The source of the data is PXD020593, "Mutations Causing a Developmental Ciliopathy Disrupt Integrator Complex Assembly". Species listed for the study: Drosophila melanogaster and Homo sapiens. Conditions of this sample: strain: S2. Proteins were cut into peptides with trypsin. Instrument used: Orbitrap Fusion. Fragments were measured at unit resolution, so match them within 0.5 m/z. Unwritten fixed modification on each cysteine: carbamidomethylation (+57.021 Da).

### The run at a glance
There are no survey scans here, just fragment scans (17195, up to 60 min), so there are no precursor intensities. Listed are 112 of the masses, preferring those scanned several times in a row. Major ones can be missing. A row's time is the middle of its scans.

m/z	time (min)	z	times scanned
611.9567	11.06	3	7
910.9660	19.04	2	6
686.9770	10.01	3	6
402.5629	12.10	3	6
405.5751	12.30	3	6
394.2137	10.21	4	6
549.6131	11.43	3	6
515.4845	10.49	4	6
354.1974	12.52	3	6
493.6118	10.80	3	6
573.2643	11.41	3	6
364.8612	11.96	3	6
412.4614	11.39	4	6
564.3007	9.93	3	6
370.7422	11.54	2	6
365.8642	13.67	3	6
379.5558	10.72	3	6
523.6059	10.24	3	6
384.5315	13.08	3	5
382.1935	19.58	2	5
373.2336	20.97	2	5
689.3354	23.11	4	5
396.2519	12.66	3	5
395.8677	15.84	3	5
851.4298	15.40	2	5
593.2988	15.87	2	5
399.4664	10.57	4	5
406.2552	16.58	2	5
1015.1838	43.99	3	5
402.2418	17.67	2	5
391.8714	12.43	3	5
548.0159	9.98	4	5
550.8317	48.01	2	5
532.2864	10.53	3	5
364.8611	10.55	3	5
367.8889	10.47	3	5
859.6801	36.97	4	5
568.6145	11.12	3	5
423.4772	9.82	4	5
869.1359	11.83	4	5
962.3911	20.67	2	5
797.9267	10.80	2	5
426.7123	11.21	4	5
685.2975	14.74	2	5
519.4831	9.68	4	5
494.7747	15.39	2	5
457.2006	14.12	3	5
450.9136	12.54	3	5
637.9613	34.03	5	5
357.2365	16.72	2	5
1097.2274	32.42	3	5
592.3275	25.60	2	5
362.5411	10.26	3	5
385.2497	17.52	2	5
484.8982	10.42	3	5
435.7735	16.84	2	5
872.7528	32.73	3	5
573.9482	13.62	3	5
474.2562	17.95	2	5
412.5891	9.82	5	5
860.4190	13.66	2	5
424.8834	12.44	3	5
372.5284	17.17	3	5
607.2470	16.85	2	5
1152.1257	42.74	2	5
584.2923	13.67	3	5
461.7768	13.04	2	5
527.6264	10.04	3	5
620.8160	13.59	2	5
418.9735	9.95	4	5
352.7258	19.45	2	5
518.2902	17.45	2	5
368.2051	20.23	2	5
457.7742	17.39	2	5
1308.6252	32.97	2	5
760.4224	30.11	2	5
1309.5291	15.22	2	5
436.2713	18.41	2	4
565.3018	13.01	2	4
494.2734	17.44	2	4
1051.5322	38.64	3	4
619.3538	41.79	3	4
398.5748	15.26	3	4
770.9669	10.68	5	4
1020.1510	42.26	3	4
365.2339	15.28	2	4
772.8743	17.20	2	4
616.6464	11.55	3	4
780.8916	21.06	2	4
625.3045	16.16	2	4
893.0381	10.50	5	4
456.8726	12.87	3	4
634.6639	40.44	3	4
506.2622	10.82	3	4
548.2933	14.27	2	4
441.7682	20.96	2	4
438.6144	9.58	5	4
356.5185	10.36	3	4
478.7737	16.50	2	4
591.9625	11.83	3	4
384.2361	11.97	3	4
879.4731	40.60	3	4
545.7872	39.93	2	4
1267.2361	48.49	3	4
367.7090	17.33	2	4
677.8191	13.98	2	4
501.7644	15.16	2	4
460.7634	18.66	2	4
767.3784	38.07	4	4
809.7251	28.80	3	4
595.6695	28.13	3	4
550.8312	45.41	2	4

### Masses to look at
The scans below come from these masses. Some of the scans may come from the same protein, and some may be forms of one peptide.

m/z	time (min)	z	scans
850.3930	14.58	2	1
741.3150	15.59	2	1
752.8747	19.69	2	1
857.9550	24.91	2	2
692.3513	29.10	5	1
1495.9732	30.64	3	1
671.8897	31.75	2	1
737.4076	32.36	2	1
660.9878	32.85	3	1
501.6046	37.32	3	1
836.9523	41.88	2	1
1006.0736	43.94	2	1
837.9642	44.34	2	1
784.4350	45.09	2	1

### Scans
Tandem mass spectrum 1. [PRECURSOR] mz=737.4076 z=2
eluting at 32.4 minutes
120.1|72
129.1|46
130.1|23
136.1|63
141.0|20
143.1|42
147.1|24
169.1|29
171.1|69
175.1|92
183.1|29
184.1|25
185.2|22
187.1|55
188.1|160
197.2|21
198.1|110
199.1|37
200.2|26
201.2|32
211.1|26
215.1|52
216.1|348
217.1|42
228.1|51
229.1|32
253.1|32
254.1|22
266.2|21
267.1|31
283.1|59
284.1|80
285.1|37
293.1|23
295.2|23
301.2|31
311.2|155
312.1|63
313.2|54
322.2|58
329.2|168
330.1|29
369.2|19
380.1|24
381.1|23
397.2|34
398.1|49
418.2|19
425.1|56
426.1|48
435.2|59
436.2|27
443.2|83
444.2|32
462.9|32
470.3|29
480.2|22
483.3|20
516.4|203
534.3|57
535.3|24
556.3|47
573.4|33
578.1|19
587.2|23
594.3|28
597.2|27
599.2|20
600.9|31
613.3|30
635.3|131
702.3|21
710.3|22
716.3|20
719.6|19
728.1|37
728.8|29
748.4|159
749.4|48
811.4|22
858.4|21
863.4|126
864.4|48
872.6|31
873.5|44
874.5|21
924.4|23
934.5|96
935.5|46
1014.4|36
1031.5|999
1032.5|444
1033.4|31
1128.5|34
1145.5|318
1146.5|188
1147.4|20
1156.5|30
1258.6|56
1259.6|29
Proposed sequence: NTLNPADITVLFR
Certainty: firm, 99%
Source protein: Negative elongation factor D (TH1, Q24134)
Fragment matches: {"120.1": "imm F", "175.1": "y1", "188.1": "a2", "198.1": "b2-H2O", "216.1": "b2", "301.2": "a3", "311.2": "b3-H2O", "322.2": "y2", "329.2": "b3", "418.2": "y3-NH3", "425.1": "b4-H2O", "435.2": "y3", "443.2": "b4", "444.2": "b4 M+1", "516.4": "y9++", "534.3": "y4", "535.3": "y4 M+1", "594.3": "b6-NH3", "635.3": "y5", "748.4": "y6", "749.4": "y6 M+1", "811.4": "a8", "863.4": "y7", "864.4": "y7 M+1", "934.5": "y8", "935.5": "y8 M+1", "1031.5": "y9", "1032.5": "y9 M+1", "1128.5": "y10-NH3", "1145.5": "y10", "1146.5": "y10 M+1"}

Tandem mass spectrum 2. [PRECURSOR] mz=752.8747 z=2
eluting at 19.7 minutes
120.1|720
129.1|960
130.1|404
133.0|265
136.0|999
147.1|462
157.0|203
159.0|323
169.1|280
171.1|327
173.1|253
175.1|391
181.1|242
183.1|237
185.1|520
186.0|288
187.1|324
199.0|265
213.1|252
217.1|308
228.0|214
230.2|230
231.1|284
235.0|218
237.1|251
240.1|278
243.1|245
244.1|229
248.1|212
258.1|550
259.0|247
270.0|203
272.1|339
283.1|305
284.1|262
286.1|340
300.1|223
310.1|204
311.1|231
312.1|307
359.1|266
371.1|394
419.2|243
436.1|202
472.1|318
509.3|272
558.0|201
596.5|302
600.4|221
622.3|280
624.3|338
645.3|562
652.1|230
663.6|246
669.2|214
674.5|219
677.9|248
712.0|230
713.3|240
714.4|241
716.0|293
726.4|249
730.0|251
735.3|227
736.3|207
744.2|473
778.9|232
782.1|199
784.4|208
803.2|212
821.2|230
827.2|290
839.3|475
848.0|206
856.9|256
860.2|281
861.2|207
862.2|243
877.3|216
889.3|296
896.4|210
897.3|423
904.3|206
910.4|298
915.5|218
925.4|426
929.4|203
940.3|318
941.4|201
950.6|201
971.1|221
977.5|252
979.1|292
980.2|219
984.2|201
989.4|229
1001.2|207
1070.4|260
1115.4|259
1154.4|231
Proposed sequence: VLTSDEFWATHAK
Certainty: good, 90%
Source protein: General transcription factor IIH subunit 1 (Tfb1, Q960E8)
Fragment matches: {"120.1": "imm F", "129.1": "y1-H2O", "147.1": "y1", "159.0": "imm W", "185.1": "a2", "213.1": "b2", "286.1": "a3", "509.3": "y5-H2O", "596.5": "y10++", "645.3": "b6", "713.3": "y6", "744.2": "prec-H2O++", "989.4": "y8"}

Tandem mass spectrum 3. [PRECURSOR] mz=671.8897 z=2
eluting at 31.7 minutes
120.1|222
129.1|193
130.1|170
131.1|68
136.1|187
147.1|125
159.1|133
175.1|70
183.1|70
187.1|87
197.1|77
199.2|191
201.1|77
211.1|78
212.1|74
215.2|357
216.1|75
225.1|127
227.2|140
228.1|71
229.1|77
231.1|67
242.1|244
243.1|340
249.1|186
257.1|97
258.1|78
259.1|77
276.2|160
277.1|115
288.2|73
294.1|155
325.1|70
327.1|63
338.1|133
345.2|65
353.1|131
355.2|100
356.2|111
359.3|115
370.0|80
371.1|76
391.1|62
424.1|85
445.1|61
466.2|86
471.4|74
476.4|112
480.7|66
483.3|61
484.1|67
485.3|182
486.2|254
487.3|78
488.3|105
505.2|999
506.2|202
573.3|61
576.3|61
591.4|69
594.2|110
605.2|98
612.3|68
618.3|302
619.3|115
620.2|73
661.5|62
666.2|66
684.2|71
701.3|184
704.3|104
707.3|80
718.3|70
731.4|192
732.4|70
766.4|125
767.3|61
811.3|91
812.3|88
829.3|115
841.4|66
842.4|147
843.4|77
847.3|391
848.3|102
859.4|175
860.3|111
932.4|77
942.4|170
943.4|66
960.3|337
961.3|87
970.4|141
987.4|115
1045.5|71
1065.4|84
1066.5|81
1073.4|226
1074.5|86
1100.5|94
Proposed sequence: ELLQQLLPNFK
Certainty: firm, 99%
Source protein: General transcription factor IIH subunit 1 (Tfb1, Q960E8)
Fragment matches: {"120.1": "imm F", "129.1": "y1-H2O", "147.1": "y1", "215.2": "a2", "225.1": "b2-H2O", "243.1": "b2", "276.2": "y2-H2O", "294.1": "y2", "338.1": "b3-H2O", "356.2": "b3", "391.1": "y3-NH3", "466.2": "b4-H2O", "484.1": "b4", "505.2": "y4", "506.2": "y4 M+1", "594.2": "b5-H2O", "612.3": "b5", "618.3": "y5", "619.3": "y5 M+1", "707.3": "b6-H2O", "731.4": "y6", "732.4": "y6 M+1", "841.4": "y7-H2O", "842.4": "y7-NH3", "843.4": "y7-NH3 M+1", "859.4": "y7", "860.3": "y7 M+1", "987.4": "y8", "1100.5": "y9"}

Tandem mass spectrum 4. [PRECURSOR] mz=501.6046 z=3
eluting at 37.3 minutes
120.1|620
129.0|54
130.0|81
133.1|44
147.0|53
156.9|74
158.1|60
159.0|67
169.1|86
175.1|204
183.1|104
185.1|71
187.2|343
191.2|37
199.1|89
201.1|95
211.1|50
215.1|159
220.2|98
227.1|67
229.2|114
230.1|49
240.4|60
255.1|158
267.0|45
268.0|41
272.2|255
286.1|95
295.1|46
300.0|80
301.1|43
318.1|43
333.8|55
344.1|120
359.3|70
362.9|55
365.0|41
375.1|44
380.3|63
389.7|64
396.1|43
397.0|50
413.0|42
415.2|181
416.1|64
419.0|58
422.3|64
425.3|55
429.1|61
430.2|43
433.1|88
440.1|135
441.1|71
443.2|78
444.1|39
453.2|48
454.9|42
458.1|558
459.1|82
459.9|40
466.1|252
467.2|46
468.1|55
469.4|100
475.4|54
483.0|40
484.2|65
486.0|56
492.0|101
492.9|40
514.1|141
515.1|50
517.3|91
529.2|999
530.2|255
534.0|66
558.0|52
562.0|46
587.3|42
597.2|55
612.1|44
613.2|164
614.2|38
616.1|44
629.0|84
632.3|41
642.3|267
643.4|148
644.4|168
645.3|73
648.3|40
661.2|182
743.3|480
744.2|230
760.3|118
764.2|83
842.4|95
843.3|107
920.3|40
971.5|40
Proposed sequence: VDLDAFVTLAWPR
Certainty: firm, 99%
Source protein: Glucosidase 2 subunit beta (GCS2beta, Q9VJD1)
Fragment matches: {"120.1": "imm F", "159.0": "imm W", "175.1": "y1", "187.2": "a2", "215.1": "b2", "255.1": "y2-NH3", "272.2": "y2", "300.0": "a3", "415.2": "a4", "440.1": "y3-H2O", "443.2": "b4", "458.1": "y3", "459.1": "y3 M+1", "514.1": "b5 or b10-H2O++", "529.2": "y4", "530.2": "y4 M+1", "642.3": "y5", "643.4": "y5 M+1", "661.2": "b6", "743.3": "y6", "744.2": "y6 M+1", "760.3": "b7", "842.4": "y7", "843.3": "b8-H2O"}

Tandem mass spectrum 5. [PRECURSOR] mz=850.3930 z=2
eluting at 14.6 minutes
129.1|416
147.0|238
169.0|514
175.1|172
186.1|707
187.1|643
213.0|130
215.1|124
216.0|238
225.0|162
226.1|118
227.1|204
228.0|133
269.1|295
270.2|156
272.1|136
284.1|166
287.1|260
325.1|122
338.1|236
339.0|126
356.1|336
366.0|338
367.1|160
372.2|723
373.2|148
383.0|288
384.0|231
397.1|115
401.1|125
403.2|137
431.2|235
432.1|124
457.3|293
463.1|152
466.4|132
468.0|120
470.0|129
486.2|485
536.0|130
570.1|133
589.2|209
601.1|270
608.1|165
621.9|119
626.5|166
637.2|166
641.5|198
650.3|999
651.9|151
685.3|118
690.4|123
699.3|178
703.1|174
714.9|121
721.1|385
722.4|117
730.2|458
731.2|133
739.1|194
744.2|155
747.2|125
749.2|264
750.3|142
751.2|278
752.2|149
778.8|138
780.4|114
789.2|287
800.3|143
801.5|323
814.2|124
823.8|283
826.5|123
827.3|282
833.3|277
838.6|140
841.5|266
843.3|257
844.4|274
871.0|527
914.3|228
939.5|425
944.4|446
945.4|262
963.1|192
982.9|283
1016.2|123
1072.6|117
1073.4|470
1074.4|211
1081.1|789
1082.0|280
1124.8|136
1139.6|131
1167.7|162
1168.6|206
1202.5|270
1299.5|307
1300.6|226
Proposed sequence: GQTNPEETLEDNPQK
Certainty: firm, 99%
Source protein: Negative elongation factor D (TH1, Q24134)
Fragment matches: {"129.1": "y1-H2O", "147.0": "y1", "169.0": "b2-NH3", "186.1": "b2", "269.1": "b3-H2O", "287.1": "b3", "372.2": "y3", "373.2": "y3 M+1", "383.0": "b4-H2O", "401.1": "b4", "486.2": "y4", "601.1": "y5", "650.3": "y11++", "730.2": "y6", "731.2": "y6 M+1", "841.5": "prec-H2O++", "843.3": "y7", "944.4": "y8", "945.4": "y8 M+1", "1073.4": "y9", "1074.4": "y9 M+1", "1202.5": "y10", "1299.5": "y11", "1300.6": "y11 M+1"}

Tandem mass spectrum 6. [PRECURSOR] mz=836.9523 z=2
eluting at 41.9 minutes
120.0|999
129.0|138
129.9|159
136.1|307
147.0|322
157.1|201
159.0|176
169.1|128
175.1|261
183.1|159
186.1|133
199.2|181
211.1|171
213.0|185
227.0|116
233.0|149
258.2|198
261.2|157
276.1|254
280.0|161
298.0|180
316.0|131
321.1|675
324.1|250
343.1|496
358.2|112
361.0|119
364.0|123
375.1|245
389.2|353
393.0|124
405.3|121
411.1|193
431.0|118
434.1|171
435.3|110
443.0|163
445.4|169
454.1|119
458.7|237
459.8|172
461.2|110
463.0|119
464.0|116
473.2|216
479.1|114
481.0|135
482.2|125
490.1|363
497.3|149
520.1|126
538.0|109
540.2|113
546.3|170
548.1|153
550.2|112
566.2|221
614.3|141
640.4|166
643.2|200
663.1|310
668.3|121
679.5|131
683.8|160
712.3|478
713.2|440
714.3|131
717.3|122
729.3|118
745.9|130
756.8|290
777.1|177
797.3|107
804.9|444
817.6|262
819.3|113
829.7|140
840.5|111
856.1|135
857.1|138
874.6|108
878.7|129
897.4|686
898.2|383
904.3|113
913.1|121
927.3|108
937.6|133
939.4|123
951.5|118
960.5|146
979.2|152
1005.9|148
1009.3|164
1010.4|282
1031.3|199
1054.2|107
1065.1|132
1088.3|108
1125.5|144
Proposed sequence: (ac)-MFLNDIGQPLILEK
Certainty: firm, 99%
Source protein: IP19832p (CG34008-RA, A8E6W5)
Fragment matches: {"120.0": "imm F", "129.0": "y1-H2O", "147.0": "y1", "276.1": "y2", "321.1": "b2", "389.2": "y3", "434.1": "b3", "548.1": "b4", "663.1": "b5", "712.3": "y6", "840.5": "y7", "897.4": "y8", "1125.5": "y10"}

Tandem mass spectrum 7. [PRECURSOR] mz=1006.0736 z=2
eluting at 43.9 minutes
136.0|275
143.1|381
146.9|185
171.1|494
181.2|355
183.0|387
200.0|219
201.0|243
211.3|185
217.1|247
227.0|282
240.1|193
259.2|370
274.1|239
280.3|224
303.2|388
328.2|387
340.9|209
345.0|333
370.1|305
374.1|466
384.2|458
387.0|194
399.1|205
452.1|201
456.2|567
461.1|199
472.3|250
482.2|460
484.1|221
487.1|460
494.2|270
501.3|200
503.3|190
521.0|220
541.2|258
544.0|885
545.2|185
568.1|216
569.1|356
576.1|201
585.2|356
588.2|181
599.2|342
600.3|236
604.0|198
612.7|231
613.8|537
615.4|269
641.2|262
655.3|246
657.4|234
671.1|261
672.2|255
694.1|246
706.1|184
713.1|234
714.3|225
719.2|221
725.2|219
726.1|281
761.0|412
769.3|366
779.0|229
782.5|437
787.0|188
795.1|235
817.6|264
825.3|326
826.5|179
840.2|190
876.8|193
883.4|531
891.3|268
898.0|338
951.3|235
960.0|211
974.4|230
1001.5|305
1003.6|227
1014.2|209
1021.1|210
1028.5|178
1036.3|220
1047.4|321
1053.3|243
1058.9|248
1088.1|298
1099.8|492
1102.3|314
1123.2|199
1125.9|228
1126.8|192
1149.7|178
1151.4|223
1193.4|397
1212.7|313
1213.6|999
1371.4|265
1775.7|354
Proposed sequence: AVAQMANLLAEWLILAGVK
Certainty: good, 90%
Source protein: Negative elongation factor D (TH1, Q24134)
Fragment matches: {"143.1": "a2", "146.9": "y1", "171.1": "b2", "303.2": "y3", "370.1": "b4", "374.1": "y4", "484.1": "b5-NH3", "487.1": "y5", "501.3": "b5", "782.5": "b8-NH3", "1028.5": "y9", "1099.8": "y10", "1212.7": "y11"}

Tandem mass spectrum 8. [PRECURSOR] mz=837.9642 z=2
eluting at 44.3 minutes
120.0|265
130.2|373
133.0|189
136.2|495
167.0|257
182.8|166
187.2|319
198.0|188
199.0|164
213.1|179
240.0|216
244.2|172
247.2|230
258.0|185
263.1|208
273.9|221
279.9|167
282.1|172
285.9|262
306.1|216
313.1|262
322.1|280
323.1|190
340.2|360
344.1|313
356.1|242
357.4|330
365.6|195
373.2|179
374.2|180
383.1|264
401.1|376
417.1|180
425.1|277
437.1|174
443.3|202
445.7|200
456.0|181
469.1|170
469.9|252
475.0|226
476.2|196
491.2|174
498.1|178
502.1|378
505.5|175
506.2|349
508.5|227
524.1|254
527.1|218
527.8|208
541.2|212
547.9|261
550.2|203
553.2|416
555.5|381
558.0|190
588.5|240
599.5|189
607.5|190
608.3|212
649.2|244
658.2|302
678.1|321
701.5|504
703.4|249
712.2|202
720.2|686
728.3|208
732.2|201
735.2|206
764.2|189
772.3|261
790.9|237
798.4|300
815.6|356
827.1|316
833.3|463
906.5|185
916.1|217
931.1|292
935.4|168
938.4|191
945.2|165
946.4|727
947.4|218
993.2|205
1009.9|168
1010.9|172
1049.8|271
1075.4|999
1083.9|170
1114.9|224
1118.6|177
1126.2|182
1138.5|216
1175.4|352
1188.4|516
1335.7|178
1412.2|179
Proposed sequence: NPQFLELLVDALFR
Certainty: firm, 99%
Source protein: Negative elongation factor D (TH1, Q24134)
Fragment matches: {"120.0": "imm F", "322.1": "y2", "340.2": "b3", "417.1": "y3-H2O or y7++", "469.1": "b4-H2O", "506.2": "y4", "712.2": "b6-NH3", "720.2": "y6", "833.3": "y7", "938.4": "b8-NH3", "946.4": "y8", "947.4": "y8 M+1", "1075.4": "y9", "1188.4": "y10", "1335.7": "y11"}

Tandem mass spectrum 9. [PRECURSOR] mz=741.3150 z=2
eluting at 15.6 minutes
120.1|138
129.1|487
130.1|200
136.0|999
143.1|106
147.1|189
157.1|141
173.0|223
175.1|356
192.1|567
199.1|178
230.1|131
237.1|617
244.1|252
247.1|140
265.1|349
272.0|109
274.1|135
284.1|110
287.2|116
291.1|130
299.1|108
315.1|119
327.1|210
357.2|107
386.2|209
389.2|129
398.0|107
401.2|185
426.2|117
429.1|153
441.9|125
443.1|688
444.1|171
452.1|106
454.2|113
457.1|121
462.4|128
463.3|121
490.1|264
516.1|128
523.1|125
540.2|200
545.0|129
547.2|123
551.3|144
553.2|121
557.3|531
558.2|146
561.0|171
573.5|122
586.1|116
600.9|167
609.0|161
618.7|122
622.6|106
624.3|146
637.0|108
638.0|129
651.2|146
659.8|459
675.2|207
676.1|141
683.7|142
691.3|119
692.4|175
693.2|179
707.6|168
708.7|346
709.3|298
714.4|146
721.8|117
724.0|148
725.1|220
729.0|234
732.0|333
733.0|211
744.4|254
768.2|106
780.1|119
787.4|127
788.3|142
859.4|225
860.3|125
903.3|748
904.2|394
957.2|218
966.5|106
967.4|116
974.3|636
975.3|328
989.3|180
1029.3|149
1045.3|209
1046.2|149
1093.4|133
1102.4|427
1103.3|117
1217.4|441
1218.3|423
Proposed sequence: YTN(deam)GAACWNGPNR
Certainty: good, 95%
Source protein: Glucosidase 2 subunit beta (GCS2beta, Q9VJD1)
Fragment matches: {"157.1": "y1-H2O", "175.1": "y1", "237.1": "a2", "247.1": "b2-H2O", "265.1": "b2", "386.2": "y3", "443.1": "y4", "444.1": "y4 M+1", "452.1": "y7++", "490.1": "b5-H2O", "540.2": "y5-NH3", "557.3": "y5", "558.2": "y5 M+1", "659.8": "y12++", "732.0": "prec-H2O++", "903.3": "y7", "904.2": "y7 M+1", "974.3": "y8", "975.3": "y8 M+1", "1045.3": "y9", "1046.2": "y9 M+1", "1102.4": "y10", "1103.3": "y10 M+1", "1217.4": "y11", "1218.3": "y11 M+1"}

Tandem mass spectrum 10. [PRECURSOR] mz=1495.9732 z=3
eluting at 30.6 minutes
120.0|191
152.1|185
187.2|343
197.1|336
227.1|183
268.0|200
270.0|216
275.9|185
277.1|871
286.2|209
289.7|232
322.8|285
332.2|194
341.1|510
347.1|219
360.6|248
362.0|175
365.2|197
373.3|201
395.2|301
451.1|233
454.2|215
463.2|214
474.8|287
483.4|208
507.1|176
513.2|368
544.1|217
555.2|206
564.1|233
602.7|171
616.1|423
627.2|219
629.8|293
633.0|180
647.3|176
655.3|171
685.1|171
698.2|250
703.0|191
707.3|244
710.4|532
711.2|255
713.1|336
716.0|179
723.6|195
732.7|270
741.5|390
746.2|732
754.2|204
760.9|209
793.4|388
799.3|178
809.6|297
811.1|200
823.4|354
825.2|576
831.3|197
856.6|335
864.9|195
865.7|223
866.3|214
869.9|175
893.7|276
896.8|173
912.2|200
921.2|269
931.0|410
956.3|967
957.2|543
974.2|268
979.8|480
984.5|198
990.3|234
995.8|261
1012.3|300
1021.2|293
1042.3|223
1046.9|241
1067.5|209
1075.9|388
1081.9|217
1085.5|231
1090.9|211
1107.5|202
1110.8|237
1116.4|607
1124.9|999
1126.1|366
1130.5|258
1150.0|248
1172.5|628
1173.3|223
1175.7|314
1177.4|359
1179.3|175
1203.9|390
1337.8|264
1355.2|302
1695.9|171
Proposed sequence: ITAVSEPN(deam)RCEYYFEFETPAACDSEAFQSESENLHDEL
Certainty: tentative, 55%
Other contenders: ITAVSEPNRCEYYFEFETPAACDSEAFQSESENLHDEL at M+1 (speculative, 25%)
Deamidation and a 13C precursor both add about 1 Da.
Source protein: Glucosidase 2 subunit beta (GCS2beta, Q9VJD1), if the peptide is right
Fragment matches under the best match: {"120.0": "imm F", "187.2": "a2", "197.1": "b2-H2O", "268.0": "b3-H2O", "286.2": "b3", "454.2": "b5-H2O", "513.2": "y4", "629.8": "b11++", "698.2": "b7", "866.3": "b14++", "931.0": "b15++", "956.3": "y8", "957.2": "y8 M+1", "1067.5": "y9-H2O or y19-H2O++", "1085.5": "y9", "1124.9": "y20++", "1172.5": "y10", "1173.3": "y10 M+1", "1175.7": "y21++", "1203.9": "b20++"}

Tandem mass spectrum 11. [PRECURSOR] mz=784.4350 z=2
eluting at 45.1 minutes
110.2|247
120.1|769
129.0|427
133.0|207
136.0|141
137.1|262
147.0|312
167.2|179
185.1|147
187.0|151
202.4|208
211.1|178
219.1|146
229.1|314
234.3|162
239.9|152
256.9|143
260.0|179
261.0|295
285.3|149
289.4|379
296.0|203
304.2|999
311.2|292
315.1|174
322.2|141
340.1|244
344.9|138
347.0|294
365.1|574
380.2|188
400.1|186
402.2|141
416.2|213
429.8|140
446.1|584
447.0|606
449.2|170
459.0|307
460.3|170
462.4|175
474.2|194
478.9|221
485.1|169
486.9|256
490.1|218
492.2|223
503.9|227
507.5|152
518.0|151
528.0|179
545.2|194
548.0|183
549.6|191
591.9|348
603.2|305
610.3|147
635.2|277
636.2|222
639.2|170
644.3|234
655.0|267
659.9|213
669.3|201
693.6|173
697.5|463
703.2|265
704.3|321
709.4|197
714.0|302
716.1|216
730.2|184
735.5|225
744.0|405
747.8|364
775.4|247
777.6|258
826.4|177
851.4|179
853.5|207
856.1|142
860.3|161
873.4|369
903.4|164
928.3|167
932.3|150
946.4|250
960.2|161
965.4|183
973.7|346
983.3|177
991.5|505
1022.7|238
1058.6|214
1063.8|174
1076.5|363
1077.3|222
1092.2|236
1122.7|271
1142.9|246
Proposed sequence: unassigned

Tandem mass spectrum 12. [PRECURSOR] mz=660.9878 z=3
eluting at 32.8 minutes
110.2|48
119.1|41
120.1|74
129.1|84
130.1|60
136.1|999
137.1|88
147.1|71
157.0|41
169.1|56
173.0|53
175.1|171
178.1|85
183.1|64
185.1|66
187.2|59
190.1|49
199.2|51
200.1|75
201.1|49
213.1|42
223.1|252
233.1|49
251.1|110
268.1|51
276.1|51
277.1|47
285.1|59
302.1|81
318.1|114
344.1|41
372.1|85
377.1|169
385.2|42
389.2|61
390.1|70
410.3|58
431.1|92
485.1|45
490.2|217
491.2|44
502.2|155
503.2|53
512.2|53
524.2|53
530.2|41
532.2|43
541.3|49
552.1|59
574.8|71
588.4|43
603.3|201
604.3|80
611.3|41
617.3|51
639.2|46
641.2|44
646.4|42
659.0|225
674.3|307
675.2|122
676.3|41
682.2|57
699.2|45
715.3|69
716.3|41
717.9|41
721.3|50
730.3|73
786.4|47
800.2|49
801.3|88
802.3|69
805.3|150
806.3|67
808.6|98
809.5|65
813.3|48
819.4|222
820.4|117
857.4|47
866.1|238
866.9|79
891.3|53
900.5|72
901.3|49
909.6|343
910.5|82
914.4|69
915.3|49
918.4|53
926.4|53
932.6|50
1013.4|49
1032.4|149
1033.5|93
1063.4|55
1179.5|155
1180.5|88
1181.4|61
Proposed sequence: YSDGEIHFNLMALISDR
Certainty: firm, 99%
Source protein: Ubiquitin carboxyl-terminal hydrolase (Uch-L5, Q9XZ61)
Fragment matches: {"120.1": "imm F", "136.1": "imm Y", "157.0": "y1-H2O", "175.1": "y1", "223.1": "a2", "251.1": "b2", "302.1": "y5++", "377.1": "y3", "490.2": "y4", "491.2": "y4 M+1", "532.2": "b9++", "552.1": "b5", "603.3": "y5", "604.3": "y5 M+1", "659.0": "y11++", "674.3": "y6", "675.2": "y6 M+1", "715.3": "y12++", "805.3": "y7", "806.3": "y7 M+1", "808.6": "y14++", "866.1": "y15++", "909.6": "y16++", "918.4": "y8", "1032.4": "y9", "1033.5": "y9 M+1", "1063.4": "b9", "1179.5": "y10", "1180.5": "y10 M+1"}

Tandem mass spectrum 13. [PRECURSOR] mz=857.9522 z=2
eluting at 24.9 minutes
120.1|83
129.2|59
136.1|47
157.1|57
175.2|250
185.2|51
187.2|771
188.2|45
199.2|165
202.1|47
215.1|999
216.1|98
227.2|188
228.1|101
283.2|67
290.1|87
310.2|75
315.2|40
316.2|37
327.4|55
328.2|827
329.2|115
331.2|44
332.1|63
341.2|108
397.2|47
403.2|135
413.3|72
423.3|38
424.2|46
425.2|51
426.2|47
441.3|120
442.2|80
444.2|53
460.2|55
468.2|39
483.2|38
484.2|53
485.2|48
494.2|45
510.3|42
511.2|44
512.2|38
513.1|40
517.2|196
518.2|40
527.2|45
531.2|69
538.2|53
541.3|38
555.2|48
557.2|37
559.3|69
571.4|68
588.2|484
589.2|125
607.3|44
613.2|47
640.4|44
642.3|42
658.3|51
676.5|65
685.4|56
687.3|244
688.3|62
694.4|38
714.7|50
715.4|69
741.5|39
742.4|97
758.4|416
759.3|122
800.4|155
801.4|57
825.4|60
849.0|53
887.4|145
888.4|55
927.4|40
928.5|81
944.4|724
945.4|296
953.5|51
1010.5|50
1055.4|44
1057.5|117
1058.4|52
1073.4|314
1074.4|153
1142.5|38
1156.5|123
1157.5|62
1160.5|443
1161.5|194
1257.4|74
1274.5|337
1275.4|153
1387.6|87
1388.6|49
Proposed sequence: TILLNSEGEAVANLDR
Certainty: firm, 99%
Source protein: Lamin Dm0 (Lam, P08928)
Fragment matches: {"157.1": "y1-H2O", "175.2": "y1", "187.2": "a2", "215.1": "b2", "290.1": "y2", "310.2": "b3-H2O", "328.2": "b3", "403.2": "y3", "413.3": "a4", "423.3": "b4-H2O", "441.3": "b4", "444.2": "y8++", "517.2": "y4", "518.2": "y4 M+1", "527.2": "a5", "538.2": "b5-NH3", "588.2": "y5", "589.2": "y5 M+1", "642.3": "b6", "687.3": "y6", "688.3": "y6 M+1", "694.4": "y13++", "758.4": "y7", "759.3": "y7 M+1", "800.4": "a8", "849.0": "prec-H2O++", "887.4": "y8", "888.4": "y8 M+1", "927.4": "y9-NH3", "944.4": "y9", "945.4": "y9 M+1", "1010.5": "b10-H2O", "1073.4": "y10", "1074.4": "y10 M+1", "1142.5": "y11-H2O", "1160.5": "y11", "1161.5": "y11 M+1", "1257.4": "y12-NH3", "1274.5": "y12", "1275.4": "y12 M+1", "1387.6": "y13", "1388.6": "y13 M+1"}

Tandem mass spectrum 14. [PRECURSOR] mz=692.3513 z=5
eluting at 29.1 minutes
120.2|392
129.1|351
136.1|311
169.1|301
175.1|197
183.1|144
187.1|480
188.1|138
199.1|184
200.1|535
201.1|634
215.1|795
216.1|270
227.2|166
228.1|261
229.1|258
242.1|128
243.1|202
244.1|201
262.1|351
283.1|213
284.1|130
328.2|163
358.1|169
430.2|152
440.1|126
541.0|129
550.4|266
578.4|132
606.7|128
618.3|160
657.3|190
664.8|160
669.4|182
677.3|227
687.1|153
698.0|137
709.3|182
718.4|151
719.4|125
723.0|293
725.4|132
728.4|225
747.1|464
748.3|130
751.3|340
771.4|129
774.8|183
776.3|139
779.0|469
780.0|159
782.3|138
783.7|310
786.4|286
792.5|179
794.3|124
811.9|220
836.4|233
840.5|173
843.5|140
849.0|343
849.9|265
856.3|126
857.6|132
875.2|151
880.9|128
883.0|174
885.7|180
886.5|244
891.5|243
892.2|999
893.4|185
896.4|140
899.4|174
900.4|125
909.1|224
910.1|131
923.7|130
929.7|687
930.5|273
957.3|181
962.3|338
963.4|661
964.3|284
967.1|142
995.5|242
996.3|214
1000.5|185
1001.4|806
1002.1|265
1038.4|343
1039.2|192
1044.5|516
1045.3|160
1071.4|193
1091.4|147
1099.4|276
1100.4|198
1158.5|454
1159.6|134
Proposed sequence: VDLENTIQSLREELSFKDQIHSQEINESR
Certainty: firm, 99%
Source protein: Lamin Dm0 (Lam, P08928)
Fragment matches: {"120.2": "imm F", "175.1": "y1", "187.1": "a2", "215.1": "b2", "262.1": "y2", "328.2": "b3", "606.7": "y15+++ or y10++", "618.3": "y5", "747.1": "y6", "748.3": "y6 M+1", "849.0": "y21+++", "875.2": "y7", "896.4": "b8-NH3", "929.7": "y23+++", "962.3": "y8", "963.4": "y24+++", "1000.5": "b9", "1001.4": "y25+++", "1002.1": "b17++", "1044.5": "y26+++", "1099.4": "y9", "1100.4": "y9 M+1"}

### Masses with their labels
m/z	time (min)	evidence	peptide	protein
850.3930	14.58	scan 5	GQTNPEETLEDNPQK	TH1
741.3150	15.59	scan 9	YTN(deam)GAACWNGPNR	GCS2beta
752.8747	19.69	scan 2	VLTSDEFWATHAK	Tfb1
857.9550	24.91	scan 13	TILLNSEGEAVANLDR	Lam
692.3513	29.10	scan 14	VDLENTIQSLREELSFKDQIHSQEINESR	Lam
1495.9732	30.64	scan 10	ITAVSEPN(deam)RCEYYFEFETPAACDSEAFQSESENLHDEL (uncertain)	GCS2beta, if the peptide is right
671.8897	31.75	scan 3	ELLQQLLPNFK	Tfb1
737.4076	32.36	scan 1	NTLNPADITVLFR	TH1
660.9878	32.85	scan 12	YSDGEIHFNLMALISDR	Uch-L5
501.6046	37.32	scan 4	VDLDAFVTLAWPR	GCS2beta
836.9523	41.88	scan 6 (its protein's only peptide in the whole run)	(ac)-MFLNDIGQPLILEK	IP19832p (A8E6W5) (rests on one peptide)
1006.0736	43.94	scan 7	AVAQMANLLAEWLILAGVK	TH1
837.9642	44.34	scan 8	NPQFLELLVDALFR	TH1
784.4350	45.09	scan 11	no label	-

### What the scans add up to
- Scans 1, 5, 7 and 8: 4 peptides of Negative elongation factor D (TH1, Q24134). These scans cover residues 16-30, 77-95, 290-302 and 317-330 of its 578 residues.
- Scans 2 and 3: 2 peptides of General transcription factor IIH subunit 1 (Tfb1, Q960E8). These scans cover residues 97-107 and 139-151 of its 585 residues.
- Scans 4 and 9: 2 peptides of Glucosidase 2 subunit beta (GCS2beta, Q9VJD1). These scans cover residues 282-294 and 485-497 of its 548 residues. Scan 10 may belong here too.
- Scans 13 and 14: 2 peptides of Lamin Dm0 (Lam, P08928). These scans cover residues 214-242 and 561-576 of its 622 residues.